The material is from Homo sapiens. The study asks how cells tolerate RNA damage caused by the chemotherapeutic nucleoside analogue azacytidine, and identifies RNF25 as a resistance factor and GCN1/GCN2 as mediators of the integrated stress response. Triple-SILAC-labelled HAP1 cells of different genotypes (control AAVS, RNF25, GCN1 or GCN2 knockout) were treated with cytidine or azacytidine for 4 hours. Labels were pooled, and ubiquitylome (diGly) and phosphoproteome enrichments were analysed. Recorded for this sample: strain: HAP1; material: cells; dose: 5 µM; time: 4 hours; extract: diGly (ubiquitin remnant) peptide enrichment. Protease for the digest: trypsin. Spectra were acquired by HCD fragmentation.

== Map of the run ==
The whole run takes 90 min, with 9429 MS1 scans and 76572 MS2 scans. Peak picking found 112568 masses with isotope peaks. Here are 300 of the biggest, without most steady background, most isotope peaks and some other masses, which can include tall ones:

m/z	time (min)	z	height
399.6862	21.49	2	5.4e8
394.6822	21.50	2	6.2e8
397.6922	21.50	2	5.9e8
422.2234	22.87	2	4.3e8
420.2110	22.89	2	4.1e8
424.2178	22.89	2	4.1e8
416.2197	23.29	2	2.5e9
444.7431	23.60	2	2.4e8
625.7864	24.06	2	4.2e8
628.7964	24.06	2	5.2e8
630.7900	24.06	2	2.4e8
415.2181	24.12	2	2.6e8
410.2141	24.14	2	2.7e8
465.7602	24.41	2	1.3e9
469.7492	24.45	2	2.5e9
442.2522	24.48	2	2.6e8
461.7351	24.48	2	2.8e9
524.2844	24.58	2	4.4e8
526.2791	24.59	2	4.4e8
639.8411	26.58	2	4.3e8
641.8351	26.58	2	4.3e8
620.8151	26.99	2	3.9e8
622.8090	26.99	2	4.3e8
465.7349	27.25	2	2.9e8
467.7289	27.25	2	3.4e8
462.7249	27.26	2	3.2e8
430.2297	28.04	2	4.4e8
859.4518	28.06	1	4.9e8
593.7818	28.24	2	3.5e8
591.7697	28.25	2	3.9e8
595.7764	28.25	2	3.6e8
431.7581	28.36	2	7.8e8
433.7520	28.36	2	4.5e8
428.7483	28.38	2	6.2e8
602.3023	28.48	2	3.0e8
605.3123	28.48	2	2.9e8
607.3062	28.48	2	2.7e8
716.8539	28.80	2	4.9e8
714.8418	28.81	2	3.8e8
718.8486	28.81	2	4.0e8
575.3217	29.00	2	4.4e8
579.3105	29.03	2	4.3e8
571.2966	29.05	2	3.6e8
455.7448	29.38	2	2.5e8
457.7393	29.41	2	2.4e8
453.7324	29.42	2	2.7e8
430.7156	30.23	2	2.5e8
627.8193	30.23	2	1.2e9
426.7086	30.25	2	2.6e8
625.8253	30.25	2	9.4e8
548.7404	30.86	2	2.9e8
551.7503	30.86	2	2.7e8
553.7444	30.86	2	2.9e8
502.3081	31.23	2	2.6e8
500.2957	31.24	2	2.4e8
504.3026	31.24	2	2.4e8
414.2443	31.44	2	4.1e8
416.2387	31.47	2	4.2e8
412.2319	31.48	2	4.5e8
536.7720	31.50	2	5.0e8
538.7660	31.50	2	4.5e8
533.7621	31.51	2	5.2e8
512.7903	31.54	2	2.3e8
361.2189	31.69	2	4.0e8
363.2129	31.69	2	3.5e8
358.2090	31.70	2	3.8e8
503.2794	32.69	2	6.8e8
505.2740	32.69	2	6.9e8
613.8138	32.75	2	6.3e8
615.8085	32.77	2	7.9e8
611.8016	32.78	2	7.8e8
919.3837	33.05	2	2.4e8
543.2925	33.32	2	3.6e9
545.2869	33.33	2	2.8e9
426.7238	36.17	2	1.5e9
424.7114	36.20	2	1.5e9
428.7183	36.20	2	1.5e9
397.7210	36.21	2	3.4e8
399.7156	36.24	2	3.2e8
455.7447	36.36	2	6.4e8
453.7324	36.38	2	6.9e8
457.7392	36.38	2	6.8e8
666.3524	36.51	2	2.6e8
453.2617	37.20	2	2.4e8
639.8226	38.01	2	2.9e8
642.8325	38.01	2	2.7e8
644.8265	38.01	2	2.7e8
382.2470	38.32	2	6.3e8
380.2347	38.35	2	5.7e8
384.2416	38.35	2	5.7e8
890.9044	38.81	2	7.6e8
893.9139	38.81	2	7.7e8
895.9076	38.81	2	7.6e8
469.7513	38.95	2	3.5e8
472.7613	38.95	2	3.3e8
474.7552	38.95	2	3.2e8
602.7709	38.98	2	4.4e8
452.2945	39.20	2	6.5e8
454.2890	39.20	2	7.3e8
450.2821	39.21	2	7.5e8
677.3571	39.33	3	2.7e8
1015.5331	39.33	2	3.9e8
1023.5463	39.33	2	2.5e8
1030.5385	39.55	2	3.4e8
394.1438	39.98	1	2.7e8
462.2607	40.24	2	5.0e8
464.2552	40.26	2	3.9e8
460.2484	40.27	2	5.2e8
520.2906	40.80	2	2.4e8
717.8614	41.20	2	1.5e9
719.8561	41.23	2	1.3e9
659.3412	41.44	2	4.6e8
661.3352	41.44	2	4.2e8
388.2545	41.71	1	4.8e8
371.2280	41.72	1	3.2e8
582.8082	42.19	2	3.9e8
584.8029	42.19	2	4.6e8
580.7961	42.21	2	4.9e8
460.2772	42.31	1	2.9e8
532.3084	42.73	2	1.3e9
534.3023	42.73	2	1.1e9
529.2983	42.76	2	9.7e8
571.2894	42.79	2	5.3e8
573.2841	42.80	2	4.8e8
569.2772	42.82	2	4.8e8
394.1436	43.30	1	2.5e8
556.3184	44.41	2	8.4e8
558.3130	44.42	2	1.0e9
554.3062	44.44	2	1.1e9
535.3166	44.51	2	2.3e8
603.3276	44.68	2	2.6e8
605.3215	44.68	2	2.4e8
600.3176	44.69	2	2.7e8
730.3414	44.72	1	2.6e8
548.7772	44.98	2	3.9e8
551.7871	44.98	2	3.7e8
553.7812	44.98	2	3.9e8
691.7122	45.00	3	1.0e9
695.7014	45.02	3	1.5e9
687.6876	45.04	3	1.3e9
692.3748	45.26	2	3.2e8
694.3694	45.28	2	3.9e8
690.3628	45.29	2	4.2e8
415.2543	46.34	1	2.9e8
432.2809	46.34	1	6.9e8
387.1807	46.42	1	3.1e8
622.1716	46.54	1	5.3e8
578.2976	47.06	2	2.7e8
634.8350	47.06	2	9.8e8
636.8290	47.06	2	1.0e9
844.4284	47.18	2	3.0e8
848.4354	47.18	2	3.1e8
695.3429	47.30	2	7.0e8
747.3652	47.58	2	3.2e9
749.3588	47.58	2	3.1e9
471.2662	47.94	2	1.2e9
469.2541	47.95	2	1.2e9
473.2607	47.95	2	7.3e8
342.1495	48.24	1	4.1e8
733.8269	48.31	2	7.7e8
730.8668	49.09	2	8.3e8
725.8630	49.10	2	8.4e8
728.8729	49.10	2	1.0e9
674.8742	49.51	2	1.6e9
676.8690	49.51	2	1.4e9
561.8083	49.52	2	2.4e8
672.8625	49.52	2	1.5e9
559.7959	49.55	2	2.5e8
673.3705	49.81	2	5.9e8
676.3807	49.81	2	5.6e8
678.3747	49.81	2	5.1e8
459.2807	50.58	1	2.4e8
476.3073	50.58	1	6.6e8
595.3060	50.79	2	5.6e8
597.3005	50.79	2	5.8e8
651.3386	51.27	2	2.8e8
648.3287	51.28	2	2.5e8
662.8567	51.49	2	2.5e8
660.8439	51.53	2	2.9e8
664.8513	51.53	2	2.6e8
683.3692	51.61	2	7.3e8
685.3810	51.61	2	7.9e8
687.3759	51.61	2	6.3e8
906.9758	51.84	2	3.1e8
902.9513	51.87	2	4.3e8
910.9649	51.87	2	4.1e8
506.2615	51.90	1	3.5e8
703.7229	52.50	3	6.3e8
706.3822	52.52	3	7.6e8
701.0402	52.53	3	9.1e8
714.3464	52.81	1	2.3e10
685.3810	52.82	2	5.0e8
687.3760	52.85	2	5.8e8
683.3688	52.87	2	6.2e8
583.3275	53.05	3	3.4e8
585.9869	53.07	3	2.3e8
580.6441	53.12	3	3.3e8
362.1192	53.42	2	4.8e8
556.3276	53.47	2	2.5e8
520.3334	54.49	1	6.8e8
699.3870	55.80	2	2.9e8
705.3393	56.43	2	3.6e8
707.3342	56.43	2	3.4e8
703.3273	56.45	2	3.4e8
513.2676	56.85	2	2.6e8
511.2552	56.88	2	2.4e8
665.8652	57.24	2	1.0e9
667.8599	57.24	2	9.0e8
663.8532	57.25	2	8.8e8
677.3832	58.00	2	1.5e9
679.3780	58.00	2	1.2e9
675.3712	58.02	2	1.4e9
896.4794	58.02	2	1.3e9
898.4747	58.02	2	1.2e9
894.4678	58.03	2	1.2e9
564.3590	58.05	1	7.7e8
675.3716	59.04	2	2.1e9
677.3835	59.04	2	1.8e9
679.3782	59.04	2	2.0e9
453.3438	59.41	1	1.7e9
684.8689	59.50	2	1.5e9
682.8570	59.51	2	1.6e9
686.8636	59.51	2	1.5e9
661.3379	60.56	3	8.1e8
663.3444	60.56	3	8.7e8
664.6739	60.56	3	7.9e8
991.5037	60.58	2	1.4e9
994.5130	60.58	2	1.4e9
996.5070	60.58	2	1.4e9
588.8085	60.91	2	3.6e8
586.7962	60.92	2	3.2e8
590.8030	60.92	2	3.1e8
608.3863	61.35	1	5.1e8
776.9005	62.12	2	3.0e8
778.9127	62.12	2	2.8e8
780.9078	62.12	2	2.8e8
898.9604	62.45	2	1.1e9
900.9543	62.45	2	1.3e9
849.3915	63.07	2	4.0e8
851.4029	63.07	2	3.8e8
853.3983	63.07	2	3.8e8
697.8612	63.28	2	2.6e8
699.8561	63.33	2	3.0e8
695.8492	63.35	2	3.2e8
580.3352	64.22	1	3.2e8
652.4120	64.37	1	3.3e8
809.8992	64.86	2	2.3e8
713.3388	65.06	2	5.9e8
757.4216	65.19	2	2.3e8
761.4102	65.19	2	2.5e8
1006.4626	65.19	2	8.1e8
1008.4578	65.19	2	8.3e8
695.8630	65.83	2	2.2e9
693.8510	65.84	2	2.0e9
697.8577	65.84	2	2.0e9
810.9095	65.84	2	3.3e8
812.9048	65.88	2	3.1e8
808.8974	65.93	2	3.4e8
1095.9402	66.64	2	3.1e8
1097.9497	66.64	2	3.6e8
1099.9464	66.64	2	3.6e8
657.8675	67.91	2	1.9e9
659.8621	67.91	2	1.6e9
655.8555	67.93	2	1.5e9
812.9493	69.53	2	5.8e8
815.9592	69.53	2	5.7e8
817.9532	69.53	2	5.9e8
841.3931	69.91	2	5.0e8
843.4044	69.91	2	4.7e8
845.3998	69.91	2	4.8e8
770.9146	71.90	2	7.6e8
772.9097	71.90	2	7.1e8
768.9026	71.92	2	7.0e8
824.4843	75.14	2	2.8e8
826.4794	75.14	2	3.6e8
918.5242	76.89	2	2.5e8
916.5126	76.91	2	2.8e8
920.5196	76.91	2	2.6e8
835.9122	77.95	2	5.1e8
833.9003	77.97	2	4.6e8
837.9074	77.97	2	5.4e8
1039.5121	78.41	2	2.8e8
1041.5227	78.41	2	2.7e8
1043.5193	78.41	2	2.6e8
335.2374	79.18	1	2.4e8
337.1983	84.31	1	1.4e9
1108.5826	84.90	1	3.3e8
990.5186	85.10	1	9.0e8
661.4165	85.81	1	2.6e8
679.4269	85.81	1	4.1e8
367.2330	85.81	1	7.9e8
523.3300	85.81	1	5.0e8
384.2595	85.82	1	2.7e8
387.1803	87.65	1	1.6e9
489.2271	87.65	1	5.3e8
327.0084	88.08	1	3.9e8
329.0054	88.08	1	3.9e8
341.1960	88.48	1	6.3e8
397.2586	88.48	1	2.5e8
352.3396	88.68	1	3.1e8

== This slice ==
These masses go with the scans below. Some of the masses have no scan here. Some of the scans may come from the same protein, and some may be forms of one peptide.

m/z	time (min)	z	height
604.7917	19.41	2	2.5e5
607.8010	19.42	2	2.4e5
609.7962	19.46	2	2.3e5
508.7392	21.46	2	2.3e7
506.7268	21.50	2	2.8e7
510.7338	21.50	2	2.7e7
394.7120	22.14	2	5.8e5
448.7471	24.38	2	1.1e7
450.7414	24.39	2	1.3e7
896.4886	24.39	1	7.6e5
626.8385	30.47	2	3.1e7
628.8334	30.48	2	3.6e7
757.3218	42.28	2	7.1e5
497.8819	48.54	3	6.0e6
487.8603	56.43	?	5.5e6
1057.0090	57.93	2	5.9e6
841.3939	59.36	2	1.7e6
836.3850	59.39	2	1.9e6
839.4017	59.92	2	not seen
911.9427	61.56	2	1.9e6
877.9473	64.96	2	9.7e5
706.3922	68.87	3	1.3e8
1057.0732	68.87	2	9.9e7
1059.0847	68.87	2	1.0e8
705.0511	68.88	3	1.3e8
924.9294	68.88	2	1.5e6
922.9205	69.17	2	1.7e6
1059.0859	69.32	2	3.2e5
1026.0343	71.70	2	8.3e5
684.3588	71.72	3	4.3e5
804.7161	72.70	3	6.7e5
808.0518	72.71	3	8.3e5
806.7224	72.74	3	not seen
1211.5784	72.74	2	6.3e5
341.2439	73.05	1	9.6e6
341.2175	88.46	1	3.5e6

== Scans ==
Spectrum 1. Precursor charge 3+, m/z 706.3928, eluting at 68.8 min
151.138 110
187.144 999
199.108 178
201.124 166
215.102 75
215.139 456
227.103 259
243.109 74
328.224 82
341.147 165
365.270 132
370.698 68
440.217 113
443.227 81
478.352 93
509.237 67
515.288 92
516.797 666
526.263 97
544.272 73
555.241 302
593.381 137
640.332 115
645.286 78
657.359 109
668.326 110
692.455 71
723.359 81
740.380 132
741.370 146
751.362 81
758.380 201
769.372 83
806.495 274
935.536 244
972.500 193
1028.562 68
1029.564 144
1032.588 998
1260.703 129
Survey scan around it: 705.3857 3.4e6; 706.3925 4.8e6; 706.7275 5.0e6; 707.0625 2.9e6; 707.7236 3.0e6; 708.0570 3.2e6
Peak annotations: 151.138 y1+ +K[Label:2H(4)] | 365.270 y3+ +TL | 478.352 y4+ +I | 593.381 y5+ +D | 692.455 y6+ +V | 806.495 y7+ +N | 935.536 y8+ +E | 1032.588 y9+ +P | 516.797 y9++ | 1260.703 y11+ +DI | 215.139 b2+ +TI | 328.224 b3+ +L | 657.359 b6+ +SNQ | 972.500 b9+ +TVD | 640.332 b6-NH3+ | 187.144 a2+ | 199.108 int PE-CO | 201.124 int LS | 215.102 int VD | 227.103 int PE | 243.109 int NQ | 341.147 int PEN | 440.217 int PENV | 443.227 int LSNQ | 555.241 int PENVD | 668.326 int PENVDI
Possible identities:
1. TILSNQTVDIPENVDITLK[Label:2H(4)] | 99%

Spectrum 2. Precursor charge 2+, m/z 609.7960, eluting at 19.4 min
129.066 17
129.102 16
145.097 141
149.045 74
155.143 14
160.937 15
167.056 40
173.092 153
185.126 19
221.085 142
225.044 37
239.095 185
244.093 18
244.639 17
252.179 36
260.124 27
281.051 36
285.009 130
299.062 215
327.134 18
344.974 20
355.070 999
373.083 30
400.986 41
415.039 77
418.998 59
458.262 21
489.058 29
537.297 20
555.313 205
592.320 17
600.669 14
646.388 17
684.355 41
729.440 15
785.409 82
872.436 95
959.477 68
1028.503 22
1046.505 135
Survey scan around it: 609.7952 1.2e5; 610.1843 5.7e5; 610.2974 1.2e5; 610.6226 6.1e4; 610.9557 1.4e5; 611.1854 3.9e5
Peak annotations: 185.126 y1+ +R[Label:13C(6)15N(4)] | 458.262 y4+ +SVS | 555.313 y5+ +P | 684.355 y6+ +E | 785.409 y7+ +T | 872.436 y8+ +S | 959.477 y9+ +S | 1046.505 y10+ +S | 173.092 b2+ +TA | 260.124 b3+ +S | 537.297 y5-H2O+ | 1028.503 y10-H2O+ | 145.097 a2+
Possible identities:
1. TASSSTEPSVSR[Label:13C(6)15N(4)] | 99%

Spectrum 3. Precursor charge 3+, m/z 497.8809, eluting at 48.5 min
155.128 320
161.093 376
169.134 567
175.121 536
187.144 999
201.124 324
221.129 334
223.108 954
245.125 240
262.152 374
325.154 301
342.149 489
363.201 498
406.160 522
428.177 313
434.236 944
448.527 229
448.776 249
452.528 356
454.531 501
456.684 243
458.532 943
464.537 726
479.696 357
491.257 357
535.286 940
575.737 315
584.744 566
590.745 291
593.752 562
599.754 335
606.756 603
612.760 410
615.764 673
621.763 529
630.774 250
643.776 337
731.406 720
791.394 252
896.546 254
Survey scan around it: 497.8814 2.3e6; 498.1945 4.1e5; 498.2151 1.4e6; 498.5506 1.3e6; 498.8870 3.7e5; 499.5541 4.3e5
Peak annotations: no ion series assigned
Possible identities: unidentified

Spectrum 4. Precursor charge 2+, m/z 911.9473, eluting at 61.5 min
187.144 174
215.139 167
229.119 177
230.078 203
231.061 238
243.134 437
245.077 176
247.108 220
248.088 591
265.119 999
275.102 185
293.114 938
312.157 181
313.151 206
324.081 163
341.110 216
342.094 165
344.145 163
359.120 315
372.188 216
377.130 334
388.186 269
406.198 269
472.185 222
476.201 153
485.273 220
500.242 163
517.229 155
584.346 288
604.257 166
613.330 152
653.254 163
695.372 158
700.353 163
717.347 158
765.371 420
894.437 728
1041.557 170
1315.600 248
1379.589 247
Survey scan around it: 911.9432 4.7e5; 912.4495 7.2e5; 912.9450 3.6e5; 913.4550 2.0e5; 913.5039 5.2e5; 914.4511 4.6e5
Peak annotations: 248.088 y2+ +DN | 377.130 y3+ +E | 476.201 y4+ +V | 293.114 b2+ +EY | 406.198 b3+ +L | 230.078 y2-H2O+ | 231.061 y2-NH3+ | 359.120 y3-H2O+ | 275.102 b2-H2O+ | 388.186 b3-H2O+ | 517.229 b4-H2O+ | 604.257 b5-H2O+ | 717.347 b6-H2O+ | 265.119 a2+ | 215.139 int LE-CO | 229.119 int VE | 243.134 int LE | 245.077 int ED | 344.145 int VED | 372.188 int K[GG]E | 485.273 int K[GG]EL | 584.346 int K[GG]ELV | 613.330 int LQK[GG]E
Possible identities:
1. EYLESLQK[GG]ELVEDN | 90%

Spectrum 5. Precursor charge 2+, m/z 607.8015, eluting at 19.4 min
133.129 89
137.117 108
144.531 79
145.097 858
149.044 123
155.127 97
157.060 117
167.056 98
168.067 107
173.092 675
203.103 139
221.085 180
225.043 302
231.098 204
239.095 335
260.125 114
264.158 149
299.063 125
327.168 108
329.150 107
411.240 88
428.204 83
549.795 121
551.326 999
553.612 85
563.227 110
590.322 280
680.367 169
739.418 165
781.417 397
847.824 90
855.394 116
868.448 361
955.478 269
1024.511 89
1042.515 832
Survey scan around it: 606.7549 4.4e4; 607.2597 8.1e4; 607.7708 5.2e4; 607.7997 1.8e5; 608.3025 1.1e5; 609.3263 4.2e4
Against scan 2, this peptide measures about 3.99 Da lighter. Recurring here: that scan's b2+ and b3+. Shifted by that mass: scan 2's y5+ to 551.326, y6+ to 680.367, y7+ to 781.417, y8+ to 868.448, y9+ to 955.478.
Peak annotations: 551.326 y5+ | 680.367 y6+ +E | 781.417 y7+ +T | 868.448 y8+ +S | 955.478 y9+ +S | 1042.515 y10+ +S | 173.092 b2+ +TA | 260.125 b3+ +S | 1024.511 y10-H2O+ | 329.150 b4-H2O+ | 145.097 a2+ | 203.103 int TE-CO | 231.098 int TE
Possible identities:
1. TASSSTEPSVSR[Label:13C(6)] | 99%

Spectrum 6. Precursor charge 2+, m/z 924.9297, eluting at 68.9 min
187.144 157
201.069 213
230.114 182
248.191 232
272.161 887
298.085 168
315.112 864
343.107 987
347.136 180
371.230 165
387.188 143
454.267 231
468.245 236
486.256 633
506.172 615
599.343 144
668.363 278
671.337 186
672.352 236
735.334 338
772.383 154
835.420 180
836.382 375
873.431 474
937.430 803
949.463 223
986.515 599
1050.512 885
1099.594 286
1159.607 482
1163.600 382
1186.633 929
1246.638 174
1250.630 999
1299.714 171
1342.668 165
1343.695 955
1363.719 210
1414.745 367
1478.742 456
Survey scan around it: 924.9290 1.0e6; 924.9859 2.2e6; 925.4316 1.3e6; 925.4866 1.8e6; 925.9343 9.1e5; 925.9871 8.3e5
Peak annotations: 248.191 y2+ +PK[+4.0251] | 835.420 y6+ | 949.463 y7+ +N | 1159.607 y9+ +PL | 1246.638 y10+ +S | 1343.695 y11+ +P | 343.107 b2+ +NC[+125.0477] | 506.172 b3+ +Y | 315.112 a2+
Possible identities:
1. NC[+125.0477]YPSPLNYYNFPK[+4.0251] | 90%

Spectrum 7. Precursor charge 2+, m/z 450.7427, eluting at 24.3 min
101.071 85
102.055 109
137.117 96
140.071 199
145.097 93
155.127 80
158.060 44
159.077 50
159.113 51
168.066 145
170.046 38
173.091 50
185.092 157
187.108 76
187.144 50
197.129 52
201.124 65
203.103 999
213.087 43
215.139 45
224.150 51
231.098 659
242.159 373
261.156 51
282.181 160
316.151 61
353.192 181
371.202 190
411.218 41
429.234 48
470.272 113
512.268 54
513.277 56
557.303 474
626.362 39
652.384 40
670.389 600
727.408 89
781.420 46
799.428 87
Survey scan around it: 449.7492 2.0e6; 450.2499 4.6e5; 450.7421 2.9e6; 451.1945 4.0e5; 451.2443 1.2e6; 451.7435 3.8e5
Peak annotations: 155.127 y1+ +K[Label:13C(6)15N(2)] | 242.159 y2+ +S | 371.202 y3+ +E | 470.272 y4+ +V | 557.303 y5+ +S | 670.389 y6+ +I | 799.428 y7+ +E | 231.098 b2+ +TE | 137.117 y1-H2O+ | 224.150 y2-H2O+ | 353.192 y3-H2O+ | 781.420 y7-H2O+ | 213.087 b2-H2O+ | 512.268 b5-H2O+ | 203.103 a2+ | 159.113 int SV-CO | 187.108 int SV | 201.124 int IS | 316.151 int SVE | 429.234 int EISV | 102.055 E immonium
Possible identities:
1. TEISVESK[Label:13C(6)15N(2)] | 99%

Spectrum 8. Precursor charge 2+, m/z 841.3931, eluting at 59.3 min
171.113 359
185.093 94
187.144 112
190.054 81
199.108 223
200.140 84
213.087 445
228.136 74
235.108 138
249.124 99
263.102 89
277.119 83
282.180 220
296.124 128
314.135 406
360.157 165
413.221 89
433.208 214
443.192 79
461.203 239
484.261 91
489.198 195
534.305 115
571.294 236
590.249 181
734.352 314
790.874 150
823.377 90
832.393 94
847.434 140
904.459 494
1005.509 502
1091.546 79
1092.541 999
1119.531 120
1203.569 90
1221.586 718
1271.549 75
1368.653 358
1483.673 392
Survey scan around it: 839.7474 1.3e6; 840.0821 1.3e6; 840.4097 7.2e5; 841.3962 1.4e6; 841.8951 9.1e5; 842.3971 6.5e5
Peak annotations: 282.180 y2+ +PR[Label:13C(6)15N(4)] | 413.221 y3+ +M | 484.261 y4+ +A | 571.294 y5+ +S | 734.352 y6+ +Y | 847.434 y7+ +L | 904.459 y8+ +G | 1005.509 y9+ +T | 1092.541 y10+ +S | 1221.586 y11+ +E | 1368.653 y12+ +F | 1483.673 y13+ +D | 790.874 y14++ +P | 199.108 b2+ +TP | 314.135 b3+ +D | 461.203 b4+ +F | 590.249 b5+ +E | 1203.569 y11-H2O+ | 296.124 b3-H2O+ | 443.192 b4-H2O+ | 171.113 a2+ | 433.208 a4+ | 832.393 precursor-H2O++ | 185.093 int PD-CO | 213.087 int PD | 235.108 int DF-CO | 249.124 int FE-CO | 263.102 int DF | 277.119 int FE | 360.157 int PDF | 489.198 int PDFE
Possible identities:
1. TPDFESTGLYSAMPR[Label:13C(6)15N(4)] | 99%

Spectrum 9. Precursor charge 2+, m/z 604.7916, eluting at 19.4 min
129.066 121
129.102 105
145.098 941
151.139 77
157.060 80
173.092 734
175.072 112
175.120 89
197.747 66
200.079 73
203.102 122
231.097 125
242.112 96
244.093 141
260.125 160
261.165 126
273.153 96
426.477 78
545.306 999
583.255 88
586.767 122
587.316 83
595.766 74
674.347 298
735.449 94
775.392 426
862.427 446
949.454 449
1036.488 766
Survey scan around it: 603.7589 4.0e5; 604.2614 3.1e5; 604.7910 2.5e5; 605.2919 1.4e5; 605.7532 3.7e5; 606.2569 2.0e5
Relative to scan 5, the neutral mass is about 6.02 Da lighter. Recurring here: scan 5's b2+ and b3+. Moved by the same mass: scan 5's y5+ to 545.306, y6+ to 674.347, y7+ to 775.392, y8+ to 862.427, y9+ to 949.454.
Peak annotations: 175.120 y1+ +R | 545.306 y5+ | 674.347 y6+ +E | 775.392 y7+ +T | 862.427 y8+ +S | 949.454 y9+ +S | 1036.488 y10+ +S | 173.092 b2+ +TA | 260.125 b3+ +S | 242.112 b3-H2O+ | 145.098 a2+ | 157.060 int SS-H2O | 175.072 int SS | 203.102 int TE-CO | 231.097 int TE
Possible identities:
1. TASSSTEPSVSR | 99%

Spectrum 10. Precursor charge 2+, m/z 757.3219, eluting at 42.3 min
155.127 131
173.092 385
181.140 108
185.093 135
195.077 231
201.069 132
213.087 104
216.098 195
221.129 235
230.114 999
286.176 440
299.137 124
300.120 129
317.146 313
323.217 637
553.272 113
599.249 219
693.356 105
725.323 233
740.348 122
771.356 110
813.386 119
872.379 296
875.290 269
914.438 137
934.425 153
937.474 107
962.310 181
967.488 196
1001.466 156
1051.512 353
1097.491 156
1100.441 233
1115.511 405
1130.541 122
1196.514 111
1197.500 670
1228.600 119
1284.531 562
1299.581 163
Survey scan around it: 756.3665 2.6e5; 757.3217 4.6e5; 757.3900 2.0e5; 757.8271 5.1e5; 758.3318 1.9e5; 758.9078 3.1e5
Peak annotations: 155.127 y1+ +K[+8.0142] | 323.217 y3+ +PA | 553.272 y5+ +DD | 725.323 y7+ +GD | 1100.441 y9+ +C[+125.0477]F | 1197.500 y10+ +P | 599.249 y10++ | 1284.531 y11+ +S | 230.114 b2+ +TQ | 317.146 b3+ +S | 213.087 b2-NH3+ | 299.137 b3-H2O+ | 300.120 b3-NH3+ | 185.093 int SP | 216.098 int QS
Possible identities:
1. TQSPC[+125.0477]FGDDDPAK[+8.0142] | 90%

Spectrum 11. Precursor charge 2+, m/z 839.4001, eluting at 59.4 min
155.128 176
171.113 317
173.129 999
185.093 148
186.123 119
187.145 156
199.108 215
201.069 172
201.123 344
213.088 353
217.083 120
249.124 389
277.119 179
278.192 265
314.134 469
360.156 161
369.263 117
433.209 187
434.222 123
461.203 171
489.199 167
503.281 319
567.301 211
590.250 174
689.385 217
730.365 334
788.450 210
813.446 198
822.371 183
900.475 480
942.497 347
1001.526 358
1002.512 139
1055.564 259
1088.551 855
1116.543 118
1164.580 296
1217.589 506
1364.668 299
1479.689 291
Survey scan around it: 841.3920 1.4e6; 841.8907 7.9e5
Against scan 8, the neutral mass is about 3.99 Da lighter. Recurring here: scan 8's b2+, b3+, b4+ and b5+. Moved by the same mass: scan 8's y2+ to 278.192, y5+ to 567.301, y6+ to 730.365, y8+ to 900.475, y9+ to 1001.526.
Peak annotations: 278.192 y2+ +PR[Label:13C(6)] | 567.301 y5+ +SAM | 730.365 y6+ +Y | 900.475 y8+ +GL | 1001.526 y9+ +T | 1088.551 y10+ +S | 1217.589 y11+ +E | 1364.668 y12+ +F | 1479.689 y13+ +D | 199.108 b2+ +TP | 314.134 b3+ +D | 461.203 b4+ +F | 590.250 b5+ +E | 171.113 a2+ | 433.209 a4+ | 185.093 int PD-CO | 213.088 int PD | 217.083 int ES | 249.124 int FE-CO | 277.119 int FE | 360.156 int PDF | 489.199 int PDFE
Possible identities:
1. TPDFESTGLYSAMPR[Label:13C(6)] | 99%

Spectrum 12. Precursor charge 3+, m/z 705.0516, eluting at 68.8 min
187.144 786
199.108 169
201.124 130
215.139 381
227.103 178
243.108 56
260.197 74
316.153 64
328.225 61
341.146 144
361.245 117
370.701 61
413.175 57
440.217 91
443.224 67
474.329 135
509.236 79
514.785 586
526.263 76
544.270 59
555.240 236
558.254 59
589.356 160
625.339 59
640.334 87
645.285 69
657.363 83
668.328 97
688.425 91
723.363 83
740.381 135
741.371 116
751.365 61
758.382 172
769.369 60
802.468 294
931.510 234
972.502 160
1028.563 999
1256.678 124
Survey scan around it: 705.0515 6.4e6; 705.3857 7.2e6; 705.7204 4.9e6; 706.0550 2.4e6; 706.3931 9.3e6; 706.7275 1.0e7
Relative to scan 1, the neutral mass is about 4.02 Da lighter. Shared peaks include scan 1's b2+, b3+, b6+ and b9+. Shifted by that mass: scan 1's y3+ to 361.245, y4+ to 474.329, y5+ to 589.356, y6+ to 688.425, y7+ to 802.468.
Peak annotations: 260.197 y2+ +LK | 361.245 y3+ +T | 474.329 y4+ +I | 589.356 y5+ +D | 688.425 y6+ +V | 802.468 y7+ +N | 931.510 y8+ +E | 1028.563 y9+ +P | 514.785 y9++ | 1256.678 y11+ +DI | 215.139 b2+ +TI | 328.225 b3+ +L | 657.363 b6+ +SNQ | 972.502 b9+ +TVD | 640.334 b6-NH3+ | 187.144 a2+ | 199.108 int PE-CO | 201.124 int LS | 227.103 int PE | 243.108 int NQ | 316.153 int TVD | 341.146 int PEN | 440.217 int PENV | 443.224 int LSNQ | 555.240 int PENVD | 668.328 int PENVDI
Possible identities:
1. TILSNQTVDIPENVDITLK | 99%

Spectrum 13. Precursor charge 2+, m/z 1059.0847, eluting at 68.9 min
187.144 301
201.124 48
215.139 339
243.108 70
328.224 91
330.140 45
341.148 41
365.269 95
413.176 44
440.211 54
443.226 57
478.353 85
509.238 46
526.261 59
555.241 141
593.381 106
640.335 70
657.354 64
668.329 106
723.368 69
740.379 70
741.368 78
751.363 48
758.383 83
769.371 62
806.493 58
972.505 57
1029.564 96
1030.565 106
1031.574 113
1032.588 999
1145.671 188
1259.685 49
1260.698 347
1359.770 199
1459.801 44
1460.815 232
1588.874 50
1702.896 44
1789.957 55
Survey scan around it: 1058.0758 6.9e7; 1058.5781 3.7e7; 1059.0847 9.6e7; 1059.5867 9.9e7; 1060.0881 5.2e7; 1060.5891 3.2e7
The same neutral mass as scan 1, at another charge and at about the same time. Shared peaks include scan 1's b6+, b9+, y3+, y4+, y5+, y7+, y9+ and y11+.
Peak annotations: 365.269 y3+ +TLK[Label:2H(4)] | 478.353 y4+ +I | 593.381 y5+ +D | 806.493 y7+ +NV | 1032.588 y9+ +PE | 1145.671 y10+ +I | 1260.698 y11+ +D | 1359.770 y12+ +V | 1460.815 y13+ +T | 1588.874 y14+ +Q | 1789.957 y16+ +SN | 215.139 b2+ +TI | 328.224 b3+ +L | 657.354 b6+ +SNQ | 972.505 b9+ +TVD | 640.335 b6-NH3+ | 187.144 a2+ | 201.124 int LS | 243.108 int NQ | 330.140 int SNQ | 341.148 int PEN | 440.211 int PENV | 443.226 int LSNQ | 555.241 int PENVD | 668.329 int PENVDI
Possible identities:
1. TILSNQTVDIPENVDITLK[Label:2H(4)] | 99%

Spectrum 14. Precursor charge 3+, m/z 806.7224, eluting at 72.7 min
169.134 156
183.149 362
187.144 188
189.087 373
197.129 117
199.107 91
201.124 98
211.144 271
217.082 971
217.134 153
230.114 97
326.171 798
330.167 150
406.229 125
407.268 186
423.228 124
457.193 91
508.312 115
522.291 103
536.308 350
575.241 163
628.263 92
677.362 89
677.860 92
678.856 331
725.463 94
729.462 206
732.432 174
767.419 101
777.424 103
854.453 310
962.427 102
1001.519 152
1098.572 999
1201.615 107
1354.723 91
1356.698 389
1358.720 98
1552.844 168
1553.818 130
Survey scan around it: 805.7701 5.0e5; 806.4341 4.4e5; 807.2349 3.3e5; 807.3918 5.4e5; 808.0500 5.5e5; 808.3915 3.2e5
Peak annotations: 767.419 y7+ | 854.453 y8+ +S | 1001.519 y9+ +F | 1098.572 y10+ +P | 230.114 b2+ +TQ | 962.427 b9+
Possible identities:
1. TQSAPNFTDMQVPFSATMSPVR[Label:13C(6)] | 90%

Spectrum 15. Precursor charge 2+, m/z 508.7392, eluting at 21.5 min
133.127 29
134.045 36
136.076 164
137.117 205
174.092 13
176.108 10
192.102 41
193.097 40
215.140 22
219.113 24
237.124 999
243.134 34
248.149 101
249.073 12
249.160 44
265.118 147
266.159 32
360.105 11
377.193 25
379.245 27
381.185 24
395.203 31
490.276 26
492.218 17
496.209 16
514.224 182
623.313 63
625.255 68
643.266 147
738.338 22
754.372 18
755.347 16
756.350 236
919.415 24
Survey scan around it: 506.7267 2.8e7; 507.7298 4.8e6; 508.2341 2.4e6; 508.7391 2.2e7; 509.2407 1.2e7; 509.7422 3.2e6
Peak annotations: no ion series assigned
Possible identities: no confident match

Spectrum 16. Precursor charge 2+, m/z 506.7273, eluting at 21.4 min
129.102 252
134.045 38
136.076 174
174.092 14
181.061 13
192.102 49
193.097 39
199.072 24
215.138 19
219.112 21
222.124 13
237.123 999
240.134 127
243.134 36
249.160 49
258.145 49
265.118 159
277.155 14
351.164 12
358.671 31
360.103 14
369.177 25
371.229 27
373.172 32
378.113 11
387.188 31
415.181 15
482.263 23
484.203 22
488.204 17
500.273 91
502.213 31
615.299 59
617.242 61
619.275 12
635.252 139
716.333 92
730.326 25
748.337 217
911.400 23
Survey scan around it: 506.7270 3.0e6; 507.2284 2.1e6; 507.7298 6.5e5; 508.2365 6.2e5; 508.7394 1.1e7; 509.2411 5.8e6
Peak annotations: 134.045 y1+ +D | 378.113 y3+ +ED | 635.252 y5+ +EK | 748.337 y6+ +I | 911.400 y7+ +Y | 265.118 b2+ +TY | 360.103 y3-H2O+ | 488.204 y4-H2O+ | 617.242 y5-H2O+ | 730.326 y6-H2O+ | 237.123 a2+ | 215.138 int IE-CO | 240.134 int EK-H2O | 243.134 int IE | 249.160 int YI-CO | 258.145 int EK | 277.155 int YI | 369.177 int EKE-H2O | 371.229 int IEK | 373.172 int KED | 387.188 int EKE | 500.273 int IEKE | 502.213 int EKED | 136.076 Y immonium
Possible identities:
1. TYIEKEDD | 99%

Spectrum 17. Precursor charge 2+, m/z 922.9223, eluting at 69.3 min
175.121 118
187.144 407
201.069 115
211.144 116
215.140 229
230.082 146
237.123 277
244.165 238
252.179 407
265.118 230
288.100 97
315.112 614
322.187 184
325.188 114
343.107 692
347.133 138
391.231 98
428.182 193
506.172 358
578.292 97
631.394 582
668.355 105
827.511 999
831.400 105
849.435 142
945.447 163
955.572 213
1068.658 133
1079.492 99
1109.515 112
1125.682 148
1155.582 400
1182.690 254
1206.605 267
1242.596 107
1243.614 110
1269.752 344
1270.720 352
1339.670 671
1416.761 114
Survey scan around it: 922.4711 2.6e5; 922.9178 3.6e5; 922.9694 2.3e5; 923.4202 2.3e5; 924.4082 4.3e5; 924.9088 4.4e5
Compared with scan 6, this peptide measures about 4.01 Da lighter. Shared peaks include scan 6's b2+ and b3+. Moved by the same mass: scan 6's y6+ to 831.400, y7+ to 945.447, y9+ to 1155.582, y10+ to 1242.596, y11+ to 1339.670.
Peak annotations: 244.165 y2+ +PK | 391.231 y3+ +F | 831.400 y6+ +YYN | 945.447 y7+ +N | 1155.582 y9+ +PL | 578.292 y9++ | 1242.596 y10+ +S | 1339.670 y11+ +P | 343.107 b2+ +NC[+125.0477] | 506.172 b3+ +Y | 315.112 a2+ | 325.188 int PLN
Possible identities:
1. NC[+125.0477]YPSPLNYYNFPK | 90%
Likely interfering peptide: TYYM[Oxidation]SGGLQPVPIVFR, 2+, precursor 922.48. Ions: 175.121 y1+ | 265.118 b2+ | 322.187 y2+ | 428.182 b3+ | 631.394 y5+ | 827.511 y7+ | 955.572 y8+ | 1068.658 y9+ | 1125.682 y10+ | 1416.761 y13+

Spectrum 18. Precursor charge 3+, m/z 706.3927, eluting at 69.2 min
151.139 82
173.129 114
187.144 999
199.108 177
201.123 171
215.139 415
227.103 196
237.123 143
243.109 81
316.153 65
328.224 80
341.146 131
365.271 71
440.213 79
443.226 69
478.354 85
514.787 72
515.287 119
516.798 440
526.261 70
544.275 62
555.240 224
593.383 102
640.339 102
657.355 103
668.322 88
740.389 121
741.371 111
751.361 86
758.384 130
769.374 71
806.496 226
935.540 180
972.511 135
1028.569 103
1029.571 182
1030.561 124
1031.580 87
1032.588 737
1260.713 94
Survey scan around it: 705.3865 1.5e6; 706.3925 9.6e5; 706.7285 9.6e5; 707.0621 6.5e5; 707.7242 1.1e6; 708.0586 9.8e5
The same precursor as scan 1 and at about the same time. Recurring here: that scan's y3+, y4+, y5+, y7+, y8+, y9+, y9++ and y11+.
Peak annotations: 151.139 y1+ +K[Label:2H(4)] | 365.271 y3+ +TL | 478.354 y4+ +I | 593.383 y5+ +D | 806.496 y7+ +NV | 935.540 y8+ +E | 1032.588 y9+ +P | 516.798 y9++ | 1260.713 y11+ +DI | 215.139 b2+ +TI | 328.224 b3+ +L | 657.355 b6+ +SNQ | 972.511 b9+ +TVD | 640.339 b6-NH3+ | 740.389 b7-H2O+ | 741.371 b7-NH3+ | 187.144 a2+ | 173.129 int LS-CO | 199.108 int PE-CO | 201.123 int LS | 227.103 int PE | 243.109 int NQ | 316.153 int TVD | 341.146 int PEN | 440.213 int PENV | 443.226 int LSNQ | 555.240 int PENVD
Possible identities:
1. TILSNQTVDIPENVDITLK[Label:2H(4)] | 99%

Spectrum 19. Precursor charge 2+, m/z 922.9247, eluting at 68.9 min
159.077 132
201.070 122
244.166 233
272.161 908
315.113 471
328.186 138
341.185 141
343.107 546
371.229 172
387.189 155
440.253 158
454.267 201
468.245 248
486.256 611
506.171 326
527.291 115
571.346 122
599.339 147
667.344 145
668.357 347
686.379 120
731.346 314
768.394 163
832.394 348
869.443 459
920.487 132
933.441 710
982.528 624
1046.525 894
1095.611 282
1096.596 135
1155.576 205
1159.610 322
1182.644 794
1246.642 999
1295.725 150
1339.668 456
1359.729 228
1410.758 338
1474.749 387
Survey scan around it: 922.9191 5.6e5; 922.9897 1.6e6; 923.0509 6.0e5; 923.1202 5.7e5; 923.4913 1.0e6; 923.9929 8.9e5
The same precursor as scan 17 and at about the same time. The peaks in common include scan 17's b2+, b3+, y2+, y9+ and y11+.
Peak annotations: 244.166 y2+ +PK | 1155.576 y9+ | 1339.668 y11+ +PS | 343.107 b2+ +NC[+125.0477] | 506.171 b3+ +Y | 315.113 a2+
Possible identities:
1. NC[+125.0477]YPSPLNYYNFPK | 90%

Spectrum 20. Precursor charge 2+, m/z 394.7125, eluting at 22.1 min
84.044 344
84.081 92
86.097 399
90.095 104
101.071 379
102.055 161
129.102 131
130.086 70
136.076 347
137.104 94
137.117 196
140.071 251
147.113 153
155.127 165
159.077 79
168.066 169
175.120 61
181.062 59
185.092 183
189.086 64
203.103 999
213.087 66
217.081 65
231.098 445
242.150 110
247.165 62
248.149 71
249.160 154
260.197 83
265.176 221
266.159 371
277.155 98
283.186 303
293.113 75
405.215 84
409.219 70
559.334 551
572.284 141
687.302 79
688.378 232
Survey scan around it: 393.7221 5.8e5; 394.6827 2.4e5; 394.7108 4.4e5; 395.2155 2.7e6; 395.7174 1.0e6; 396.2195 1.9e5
Peak annotations: no ion series assigned
Possible identities: unassigned

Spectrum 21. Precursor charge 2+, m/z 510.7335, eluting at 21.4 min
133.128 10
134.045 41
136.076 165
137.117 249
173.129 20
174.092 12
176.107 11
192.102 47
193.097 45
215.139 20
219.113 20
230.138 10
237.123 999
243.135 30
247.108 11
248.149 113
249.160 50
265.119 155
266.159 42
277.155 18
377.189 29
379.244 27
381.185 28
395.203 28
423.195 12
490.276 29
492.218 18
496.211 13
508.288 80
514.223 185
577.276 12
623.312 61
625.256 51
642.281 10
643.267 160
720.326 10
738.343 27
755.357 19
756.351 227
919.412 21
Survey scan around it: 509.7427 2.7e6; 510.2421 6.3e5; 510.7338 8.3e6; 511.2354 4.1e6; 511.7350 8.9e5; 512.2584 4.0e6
Compared with scan 16, the neutral mass is about 8.01 Da heavier. Recurring here: that scan's b2+ and y1+. Shifted by that mass: scan 16's y5+ to 643.267, y6+ to 756.351, y7+ to 919.412.
Peak annotations: 134.045 y1+ +D | 514.223 y4+ +K[Label:13C(6)15N(2)]ED | 643.267 y5+ +E | 756.351 y6+ +I | 919.412 y7+ +Y | 265.119 b2+ +TY | 496.211 y4-H2O+ | 625.256 y5-H2O+ | 738.343 y6-H2O+ | 247.108 b2-H2O+ | 237.123 a2+ | 215.139 int IE-CO | 243.135 int IE | 248.149 int EK[Label:13C(6)15N(2)]-H2O | 249.160 int YI-CO | 266.159 int EK[Label:13C(6)15N(2)] | 277.155 int YI | 377.189 int EK[Label:13C(6)15N(2)]E-H2O | 379.244 int IEK[Label:13C(6)15N(2)] | 381.185 int K[Label:13C(6)15N(2)]ED | 395.203 int EK[Label:13C(6)15N(2)]E | 508.288 int IEK[Label:13C(6)15N(2)]E | 136.076 Y immonium
Possible identities:
1. TYIEK[Label:13C(6)15N(2)]EDD | 99%

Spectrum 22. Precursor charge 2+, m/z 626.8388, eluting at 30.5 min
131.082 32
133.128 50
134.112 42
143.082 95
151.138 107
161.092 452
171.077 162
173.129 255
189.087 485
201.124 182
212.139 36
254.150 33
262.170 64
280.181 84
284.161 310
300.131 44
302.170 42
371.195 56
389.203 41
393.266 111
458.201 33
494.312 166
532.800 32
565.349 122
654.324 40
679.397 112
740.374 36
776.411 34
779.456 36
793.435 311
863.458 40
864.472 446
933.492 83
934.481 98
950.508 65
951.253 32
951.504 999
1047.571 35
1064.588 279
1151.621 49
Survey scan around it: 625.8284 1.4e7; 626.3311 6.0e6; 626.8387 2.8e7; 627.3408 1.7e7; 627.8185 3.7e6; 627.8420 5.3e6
Peak annotations: 151.138 y1+ +K[Label:2H(4)] | 280.181 y2+ +E | 393.266 y3+ +L | 494.312 y4+ +T | 565.349 y5+ +A | 679.397 y6+ +N | 793.435 y7+ +N | 864.472 y8+ +A | 951.504 y9+ +S | 1064.588 y10+ +L | 532.800 y10++ | 1151.621 y11+ +S | 189.087 b2+ +TS | 302.170 b3+ +L | 389.203 b4+ +S | 133.128 y1-H2O+ | 134.112 y1-NH3+ | 262.170 y2-H2O+ | 776.411 y7-NH3+ | 933.492 y9-H2O+ | 934.481 y9-NH3+ | 1047.571 y10-NH3+ | 171.077 b2-H2O+ | 284.161 b3-H2O+ | 371.195 b4-H2O+ | 161.092 a2+ | 173.129 int SL-CO | 201.124 int SL | 300.131 int ANN
Possible identities:
1. TSLSANNATLEK[Label:2H(4)] | 99%

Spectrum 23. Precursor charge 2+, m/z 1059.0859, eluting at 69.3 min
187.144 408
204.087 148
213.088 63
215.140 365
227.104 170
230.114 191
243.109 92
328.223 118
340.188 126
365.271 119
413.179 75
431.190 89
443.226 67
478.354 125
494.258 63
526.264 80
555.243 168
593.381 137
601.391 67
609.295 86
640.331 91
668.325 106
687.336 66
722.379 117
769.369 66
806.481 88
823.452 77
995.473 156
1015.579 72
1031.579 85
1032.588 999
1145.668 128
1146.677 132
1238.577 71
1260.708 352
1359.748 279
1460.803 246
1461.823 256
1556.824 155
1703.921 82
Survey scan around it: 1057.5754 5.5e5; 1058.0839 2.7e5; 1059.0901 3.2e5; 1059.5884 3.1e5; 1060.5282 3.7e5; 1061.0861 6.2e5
The same neutral mass as scan 1, in a different charge state. The peaks in common include scan 1's b2+, b3+, y3+, y4+, y5+, y9+ and y11+.
Peak annotations: 365.271 y3+ +TLK[Label:2H(4)] | 478.354 y4+ +I | 593.381 y5+ +D | 1032.588 y9+ | 1145.668 y10+ +I | 1260.708 y11+ +D | 1460.803 y13+ +TV | 215.140 b2+ +TI | 328.223 b3+ +L | 640.331 b6-NH3+ | 187.144 a2+ | 227.104 int PE | 230.114 int QT | 243.109 int NQ | 340.188 int IPE | 431.190 int SNQT | 443.226 int LSNQ | 555.243 int PENVD | 668.325 int PENVDI | 1146.677 y10+ M+1
Possible identities:
1. TILSNQTVDIPENVDITLK[Label:2H(4)] | 99%

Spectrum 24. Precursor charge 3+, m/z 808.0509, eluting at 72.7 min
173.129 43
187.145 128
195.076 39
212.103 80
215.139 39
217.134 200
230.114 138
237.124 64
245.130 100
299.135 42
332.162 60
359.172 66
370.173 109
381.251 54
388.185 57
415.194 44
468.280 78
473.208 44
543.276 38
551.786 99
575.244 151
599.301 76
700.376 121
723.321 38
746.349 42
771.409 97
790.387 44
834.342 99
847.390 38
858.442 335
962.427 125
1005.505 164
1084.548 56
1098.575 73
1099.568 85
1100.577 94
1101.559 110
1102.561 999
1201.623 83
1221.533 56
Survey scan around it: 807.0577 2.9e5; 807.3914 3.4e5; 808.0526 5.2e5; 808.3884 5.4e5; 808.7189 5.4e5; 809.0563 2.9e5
Compared with scan 14, this peptide measures about 3.99 Da heavier. Recurring here: that scan's b2+ and b9+. Shifted by that mass: scan 14's y7+ to 771.409, y8+ to 858.442, y9+ to 1005.505, y10+ to 1102.561.
Peak annotations: 381.251 y3+ +PVR[Label:13C(6)15N(4)] | 468.280 y4+ +S | 700.376 y6+ +TM | 771.409 y7+ +A | 858.442 y8+ +S | 1005.505 y9+ +F | 1102.561 y10+ +P | 551.786 y10++ | 1201.623 y11+ +V | 230.114 b2+ +TQ | 388.185 b4+ +SA | 746.349 b7+ +PNF | 847.390 b8+ +T | 962.427 b9+ +D | 1221.533 b11+ +MQ | 1084.548 y10-H2O+ | 543.276 y10-NH3++ | 212.103 b2-H2O+ | 299.135 b3-H2O+ | 370.173 b4-H2O+ | 217.134 int PF-CO | 245.130 int PF | 332.162 int PFS | 359.172 int PNF | 575.244 int PNFTD
Possible identities:
1. TQSAPNFTDMQVPFSATMSPVR[Label:13C(6)15N(4)] | 99%

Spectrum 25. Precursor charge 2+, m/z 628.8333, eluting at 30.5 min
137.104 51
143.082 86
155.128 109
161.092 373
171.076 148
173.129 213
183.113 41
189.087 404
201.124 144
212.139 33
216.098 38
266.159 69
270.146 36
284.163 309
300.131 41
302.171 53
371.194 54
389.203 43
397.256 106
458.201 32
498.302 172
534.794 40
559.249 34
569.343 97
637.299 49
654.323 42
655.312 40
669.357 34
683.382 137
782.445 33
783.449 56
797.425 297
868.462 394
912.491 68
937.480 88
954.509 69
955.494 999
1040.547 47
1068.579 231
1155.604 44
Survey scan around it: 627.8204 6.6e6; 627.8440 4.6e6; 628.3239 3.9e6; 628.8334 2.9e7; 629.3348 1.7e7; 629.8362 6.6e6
Compared with scan 22, this peptide measures about 3.99 Da heavier. Shared peaks include scan 22's b2+, b3+ and b4+. Moved by the same mass: scan 22's y1+ to 155.128, y3+ to 397.256, y4+ to 498.302, y5+ to 569.343, y6+ to 683.382.
Peak annotations: 155.128 y1+ +K[Label:13C(6)15N(2)] | 397.256 y3+ +LE | 498.302 y4+ +T | 569.343 y5+ +A | 683.382 y6+ +N | 797.425 y7+ +N | 868.462 y8+ +A | 955.494 y9+ +S | 1068.579 y10+ +L | 534.794 y10++ | 1155.604 y11+ +S | 189.087 b2+ +TS | 302.171 b3+ +L | 389.203 b4+ +S | 266.159 y2-H2O+ | 937.480 y9-H2O+ | 171.076 b2-H2O+ | 284.163 b3-H2O+ | 371.194 b4-H2O+ | 161.092 a2+ | 173.129 int SL-CO | 183.113 int SL-H2O | 201.124 int SL | 300.131 int ANN
Possible identities:
1. TSLSANNATLEK[Label:13C(6)15N(2)] | 99%

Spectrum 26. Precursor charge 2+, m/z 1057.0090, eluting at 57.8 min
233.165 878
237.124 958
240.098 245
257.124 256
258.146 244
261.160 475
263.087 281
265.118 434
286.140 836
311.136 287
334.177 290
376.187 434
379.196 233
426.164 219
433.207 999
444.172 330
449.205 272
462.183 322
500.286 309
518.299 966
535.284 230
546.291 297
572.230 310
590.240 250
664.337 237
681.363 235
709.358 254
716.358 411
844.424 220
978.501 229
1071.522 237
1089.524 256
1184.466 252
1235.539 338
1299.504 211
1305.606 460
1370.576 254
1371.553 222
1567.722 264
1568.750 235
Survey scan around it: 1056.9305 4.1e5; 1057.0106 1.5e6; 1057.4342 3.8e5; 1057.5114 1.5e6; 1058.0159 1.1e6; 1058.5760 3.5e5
Peak annotations: 263.087 y2+ +DE | 462.183 y4+ +QA | 590.240 y5+ +Q | 1089.524 y9+ | 1567.722 y13+ | 261.160 b2+ +FL | 376.187 b3+ +D | 433.207 b4+ +G | 546.291 b5+ +I | 709.358 b6+ +Y | 444.172 y4-H2O+ | 572.230 y5-H2O+ | 233.165 a2+ | 518.299 a5+ | 681.363 a6+ | 257.124 int QQ | 258.146 int GTV | 286.140 int LDG | 334.177 int GIY | 449.205 int DGIY | 500.286 int K[GG]GTV
Possible identities:
1. FLDGIYVSEK[GG]GTVQQADE | 99%

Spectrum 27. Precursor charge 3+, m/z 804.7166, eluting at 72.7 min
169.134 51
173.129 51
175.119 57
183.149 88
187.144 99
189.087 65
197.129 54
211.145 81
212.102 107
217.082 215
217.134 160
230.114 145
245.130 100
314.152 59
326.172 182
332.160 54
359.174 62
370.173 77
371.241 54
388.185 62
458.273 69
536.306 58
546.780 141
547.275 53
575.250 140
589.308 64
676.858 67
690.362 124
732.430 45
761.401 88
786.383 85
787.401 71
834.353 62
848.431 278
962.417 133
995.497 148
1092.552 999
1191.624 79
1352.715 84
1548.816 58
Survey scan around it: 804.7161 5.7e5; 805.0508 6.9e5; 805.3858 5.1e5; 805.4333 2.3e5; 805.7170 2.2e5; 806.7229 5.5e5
Relative to scan 14, the neutral mass is about 6.02 Da lighter. The peaks in common include that scan's b2+ and b9+. Moved by the same mass: scan 14's y7+ to 761.401, y8+ to 848.431, y9+ to 995.497, y10+ to 1092.552.
Peak annotations: 175.119 y1+ +R | 371.241 y3+ +PV | 458.273 y4+ +S | 589.308 y5+ +M | 690.362 y6+ +T | 761.401 y7+ +A | 848.431 y8+ +S | 995.497 y9+ +F | 1092.552 y10+ +P | 546.780 y10++ | 1191.624 y11+ +V | 230.114 b2+ +TQ | 388.185 b4+ +SA | 962.417 b9+ | 212.102 b2-H2O+ | 370.173 b4-H2O+ | 169.134 int VP-CO | 189.087 int TD-CO | 197.129 int VP | 217.082 int TD | 217.134 int PF-CO | 245.130 int PF | 314.152 int PFS-H2O | 332.160 int PFS | 359.174 int PNF | 575.250 int PNFTD
Possible identities:
1. TQSAPNFTDMQVPFSATMSPVR | 99%

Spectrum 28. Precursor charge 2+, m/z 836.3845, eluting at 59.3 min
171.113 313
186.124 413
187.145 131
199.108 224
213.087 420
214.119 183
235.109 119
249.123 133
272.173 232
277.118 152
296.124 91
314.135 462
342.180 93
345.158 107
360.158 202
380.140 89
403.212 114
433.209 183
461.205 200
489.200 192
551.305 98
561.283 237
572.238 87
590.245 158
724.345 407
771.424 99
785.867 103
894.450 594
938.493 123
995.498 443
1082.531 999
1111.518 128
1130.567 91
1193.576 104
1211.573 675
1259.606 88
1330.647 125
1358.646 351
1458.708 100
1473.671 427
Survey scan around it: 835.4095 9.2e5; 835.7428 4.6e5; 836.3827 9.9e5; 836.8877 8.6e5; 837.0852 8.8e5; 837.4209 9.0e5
Against scan 11, the neutral mass is about 6.03 Da lighter. The peaks in common include scan 11's b2+, b3+, b4+ and b5+. Shifted by that mass: scan 11's y5+ to 561.283, y6+ to 724.345, y8+ to 894.450, y9+ to 995.498, y10+ to 1082.531.
Peak annotations: 272.173 y2+ +PR | 403.212 y3+ +M | 561.283 y5+ +SA | 724.345 y6+ +Y | 894.450 y8+ +GL | 995.498 y9+ +T | 1082.531 y10+ +S | 1211.573 y11+ +E | 1358.646 y12+ +F | 1473.671 y13+ +D | 785.867 y14++ +P | 199.108 b2+ +TP | 314.135 b3+ +D | 461.205 b4+ +F | 590.245 b5+ +E | 296.124 b3-H2O+ | 572.238 b5-H2O+ | 171.113 a2+ | 433.209 a4+ | 213.087 int PD | 249.123 int FE-CO | 277.118 int FE | 360.158 int PDF | 489.200 int PDFE
Possible identities:
1. TPDFESTGLYSAMPR | 99%

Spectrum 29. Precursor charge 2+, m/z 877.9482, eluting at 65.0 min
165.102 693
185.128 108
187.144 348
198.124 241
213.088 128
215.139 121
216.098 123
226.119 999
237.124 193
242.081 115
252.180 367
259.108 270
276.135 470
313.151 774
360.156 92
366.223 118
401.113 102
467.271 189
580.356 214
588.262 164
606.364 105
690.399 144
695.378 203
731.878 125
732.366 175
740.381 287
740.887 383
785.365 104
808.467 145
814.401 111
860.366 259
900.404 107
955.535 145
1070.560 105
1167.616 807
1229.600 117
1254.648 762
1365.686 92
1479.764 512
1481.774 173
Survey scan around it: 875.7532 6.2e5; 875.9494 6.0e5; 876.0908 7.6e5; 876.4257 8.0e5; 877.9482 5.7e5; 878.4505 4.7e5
Peak annotations: 252.180 y2+ +PK[Label:13C(6)15N(2)] | 366.223 y3+ +N | 467.271 y4+ +T | 580.356 y5+ +I | 695.378 y6+ +D | 808.467 y7+ +L | 955.535 y8+ +F | 1070.560 y9+ +D | 1167.616 y10+ +P | 1254.648 y11+ +S | 1479.764 y13+ +PQ | 740.381 y13++ | 276.135 b2+ +FQ | 1365.686 y12-NH3+ | 259.108 b2-NH3+ | 187.144 int IT-CO | 198.124 int QP-CO | 213.088 int PD | 215.139 int IT | 216.098 int QS | 226.119 int QP | 313.151 int PQS | 360.156 int PDF | 740.887 y13++ M+1
Possible identities:
1. FQPQSPDFLDITNPK[Label:13C(6)15N(2)] | 99%

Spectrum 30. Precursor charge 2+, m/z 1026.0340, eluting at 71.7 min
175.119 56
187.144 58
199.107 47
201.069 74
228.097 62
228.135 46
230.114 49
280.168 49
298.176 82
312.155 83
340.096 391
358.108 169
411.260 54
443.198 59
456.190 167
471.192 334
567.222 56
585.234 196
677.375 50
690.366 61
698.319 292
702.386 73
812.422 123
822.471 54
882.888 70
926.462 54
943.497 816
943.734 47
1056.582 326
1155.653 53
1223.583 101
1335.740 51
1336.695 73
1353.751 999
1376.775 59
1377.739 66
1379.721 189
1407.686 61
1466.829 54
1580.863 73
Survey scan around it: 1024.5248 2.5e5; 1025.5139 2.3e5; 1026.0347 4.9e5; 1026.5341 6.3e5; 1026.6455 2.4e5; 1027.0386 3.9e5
Peak annotations: 175.119 y1+ +R | 702.386 y5+ | 943.497 y8+ +PGS | 1056.582 y9+ +L | 1155.653 y10+ +V | 1353.751 y12+ +PT | 677.375 y12++ | 1466.829 y13+ +L | 358.108 b2+ +[+42.0106]-SC[+125.0477] | 471.192 b3+ +I | 585.234 b4+ +N | 698.319 b5+ +L | 926.462 y8-NH3+ | 1335.740 y12-H2O+ | 340.096 b2-H2O+ | 567.222 b4-H2O+ | 443.198 a3+ | 199.107 int PT | 228.135 int IN | 280.168 int PTV-H2O | 298.176 int PTV | 411.260 int LPTV | 456.190 int C[+125.0477]IN
Possible identities:
1. [+42.0106]-SC[+125.0477]INLPTVLPGSPSK[+114.0429]TR | 90%

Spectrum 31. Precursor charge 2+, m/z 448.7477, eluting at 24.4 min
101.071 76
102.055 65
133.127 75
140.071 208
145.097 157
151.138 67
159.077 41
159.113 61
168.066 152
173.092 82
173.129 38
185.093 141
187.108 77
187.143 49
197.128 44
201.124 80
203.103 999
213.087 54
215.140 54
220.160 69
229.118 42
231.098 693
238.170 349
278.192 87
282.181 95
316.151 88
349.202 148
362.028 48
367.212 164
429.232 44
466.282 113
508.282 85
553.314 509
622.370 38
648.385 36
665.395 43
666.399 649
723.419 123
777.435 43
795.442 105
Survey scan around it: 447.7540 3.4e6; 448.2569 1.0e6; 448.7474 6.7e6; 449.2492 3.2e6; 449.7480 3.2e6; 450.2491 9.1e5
Compared with scan 7, this peptide measures about 3.99 Da lighter. The peaks in common include scan 7's b2+. Shifted by that mass: that scan's y1+ to 151.138, y2+ to 238.170, y3+ to 367.212, y4+ to 466.282, y5+ to 553.314.
Peak annotations: 151.138 y1+ +K[Label:2H(4)] | 238.170 y2+ +S | 367.212 y3+ +E | 466.282 y4+ +V | 553.314 y5+ +S | 666.399 y6+ +I | 795.442 y7+ +E | 231.098 b2+ +TE | 133.127 y1-H2O+ | 220.160 y2-H2O+ | 349.202 y3-H2O+ | 648.385 y6-H2O+ | 777.435 y7-H2O+ | 213.087 b2-H2O+ | 203.103 a2+ | 159.113 int SV-CO | 173.129 int IS-CO | 187.108 int SV | 201.124 int IS | 229.118 int VE | 316.151 int SVE | 429.232 int EISV | 102.055 E immonium
Possible identities:
1. TEISVESK[Label:2H(4)] | 99%

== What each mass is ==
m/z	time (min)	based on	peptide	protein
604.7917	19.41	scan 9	TASSSTEPSVSR	OSBPL6 (or a close relative)
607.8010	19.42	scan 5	TASSSTEPSVSR[Label:13C(6)]	OSBPL6 (or a close relative)
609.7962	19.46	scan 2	TASSSTEPSVSR[Label:13C(6)15N(4)]	OSBPL6 (or a close relative)
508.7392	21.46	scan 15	no label	-
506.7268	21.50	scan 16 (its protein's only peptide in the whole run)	TYIEKEDD	NSRP1 (rests on one peptide)
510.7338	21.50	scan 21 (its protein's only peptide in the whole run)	TYIEK[Label:13C(6)15N(2)]EDD	NSRP1 (rests on one peptide)
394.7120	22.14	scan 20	no label	-
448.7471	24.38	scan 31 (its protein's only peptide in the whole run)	TEISVESK[Label:2H(4)]	TWF2 (rests on one peptide)
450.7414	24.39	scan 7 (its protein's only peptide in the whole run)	TEISVESK[Label:13C(6)15N(2)]	TWF2 (rests on one peptide)
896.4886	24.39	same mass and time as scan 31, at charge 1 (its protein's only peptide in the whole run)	TEISVESK[Label:2H(4)]	TWF2 (rests on one peptide)
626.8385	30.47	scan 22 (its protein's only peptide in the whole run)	TSLSANNATLEK[Label:2H(4)]	HMMR (rests on one peptide)
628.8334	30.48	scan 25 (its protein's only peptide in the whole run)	TSLSANNATLEK[Label:13C(6)15N(2)]	HMMR (rests on one peptide)
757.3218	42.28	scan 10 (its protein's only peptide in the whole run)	TQSPC[+125.0477]FGDDDPAK[+8.0142]	SCRN1 (rests on one peptide)
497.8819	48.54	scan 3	no label	-
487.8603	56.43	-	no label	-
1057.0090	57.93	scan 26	FLDGIYVSEK[GG]GTVQQADE	RPL9
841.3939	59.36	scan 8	TPDFESTGLYSAMPR[Label:13C(6)15N(4)]	GATM
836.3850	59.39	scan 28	TPDFESTGLYSAMPR	GATM
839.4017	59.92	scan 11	TPDFESTGLYSAMPR[Label:13C(6)]	GATM
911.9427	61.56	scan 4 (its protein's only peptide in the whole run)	EYLESLQK[GG]ELVEDN	CDCA7L (rests on one peptide)
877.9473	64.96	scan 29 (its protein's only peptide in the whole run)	FQPQSPDFLDITNPK[Label:13C(6)15N(2)]	UFD1 (rests on one peptide)
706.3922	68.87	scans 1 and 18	TILSNQTVDIPENVDITLK[Label:2H(4)]	RPL9
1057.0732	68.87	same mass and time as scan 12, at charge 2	TILSNQTVDIPENVDITLK	RPL9
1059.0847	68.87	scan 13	TILSNQTVDIPENVDITLK[Label:2H(4)]	RPL9
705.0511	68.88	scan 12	TILSNQTVDIPENVDITLK	RPL9
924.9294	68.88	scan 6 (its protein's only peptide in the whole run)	NC[+125.0477]YPSPLNYYNFPK[+4.0251]	METAP1 (rests on one peptide)
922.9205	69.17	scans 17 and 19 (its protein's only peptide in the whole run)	NC[+125.0477]YPSPLNYYNFPK	METAP1 (rests on one peptide)
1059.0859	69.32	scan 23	TILSNQTVDIPENVDITLK[Label:2H(4)]	RPL9
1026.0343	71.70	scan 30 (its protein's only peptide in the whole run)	[+42.0106]-SC[+125.0477]INLPTVLPGSPSK[+114.0429]TR	TK1 (rests on one peptide)
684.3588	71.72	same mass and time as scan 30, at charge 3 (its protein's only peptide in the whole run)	[+42.0106]-SC[+125.0477]INLPTVLPGSPSK[+114.0429]TR	TK1 (rests on one peptide)
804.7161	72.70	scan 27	TQSAPNFTDMQVPFSATMSPVR	OSBPL6 (or a close relative)
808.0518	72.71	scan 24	TQSAPNFTDMQVPFSATMSPVR[Label:13C(6)15N(4)]	OSBPL6 (or a close relative)
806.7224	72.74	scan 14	TQSAPNFTDMQVPFSATMSPVR[Label:13C(6)]	OSBPL6 (or a close relative)
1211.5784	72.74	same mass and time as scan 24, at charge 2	TQSAPNFTDMQVPFSATMSPVR[Label:13C(6)15N(4)]	OSBPL6 (or a close relative)
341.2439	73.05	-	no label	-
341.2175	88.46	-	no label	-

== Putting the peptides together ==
- Scans 1, 12, 13, 18, 23 and 26: 2 peptides of Large ribosomal subunit protein uL6 (RPL9, P32969). These scans cover residues 3-21 and 175-192 of its 192 residues.
- Scans 2, 5, 9, 14, 24 and 27: 2 peptides of Isoform 4 of Oxysterol-binding protein-related protein 6 (OSBPL6, Q9BZF3-4). These scans cover residues 42-53 and 288-309 of its 903 residues. Each could also come from a close relative.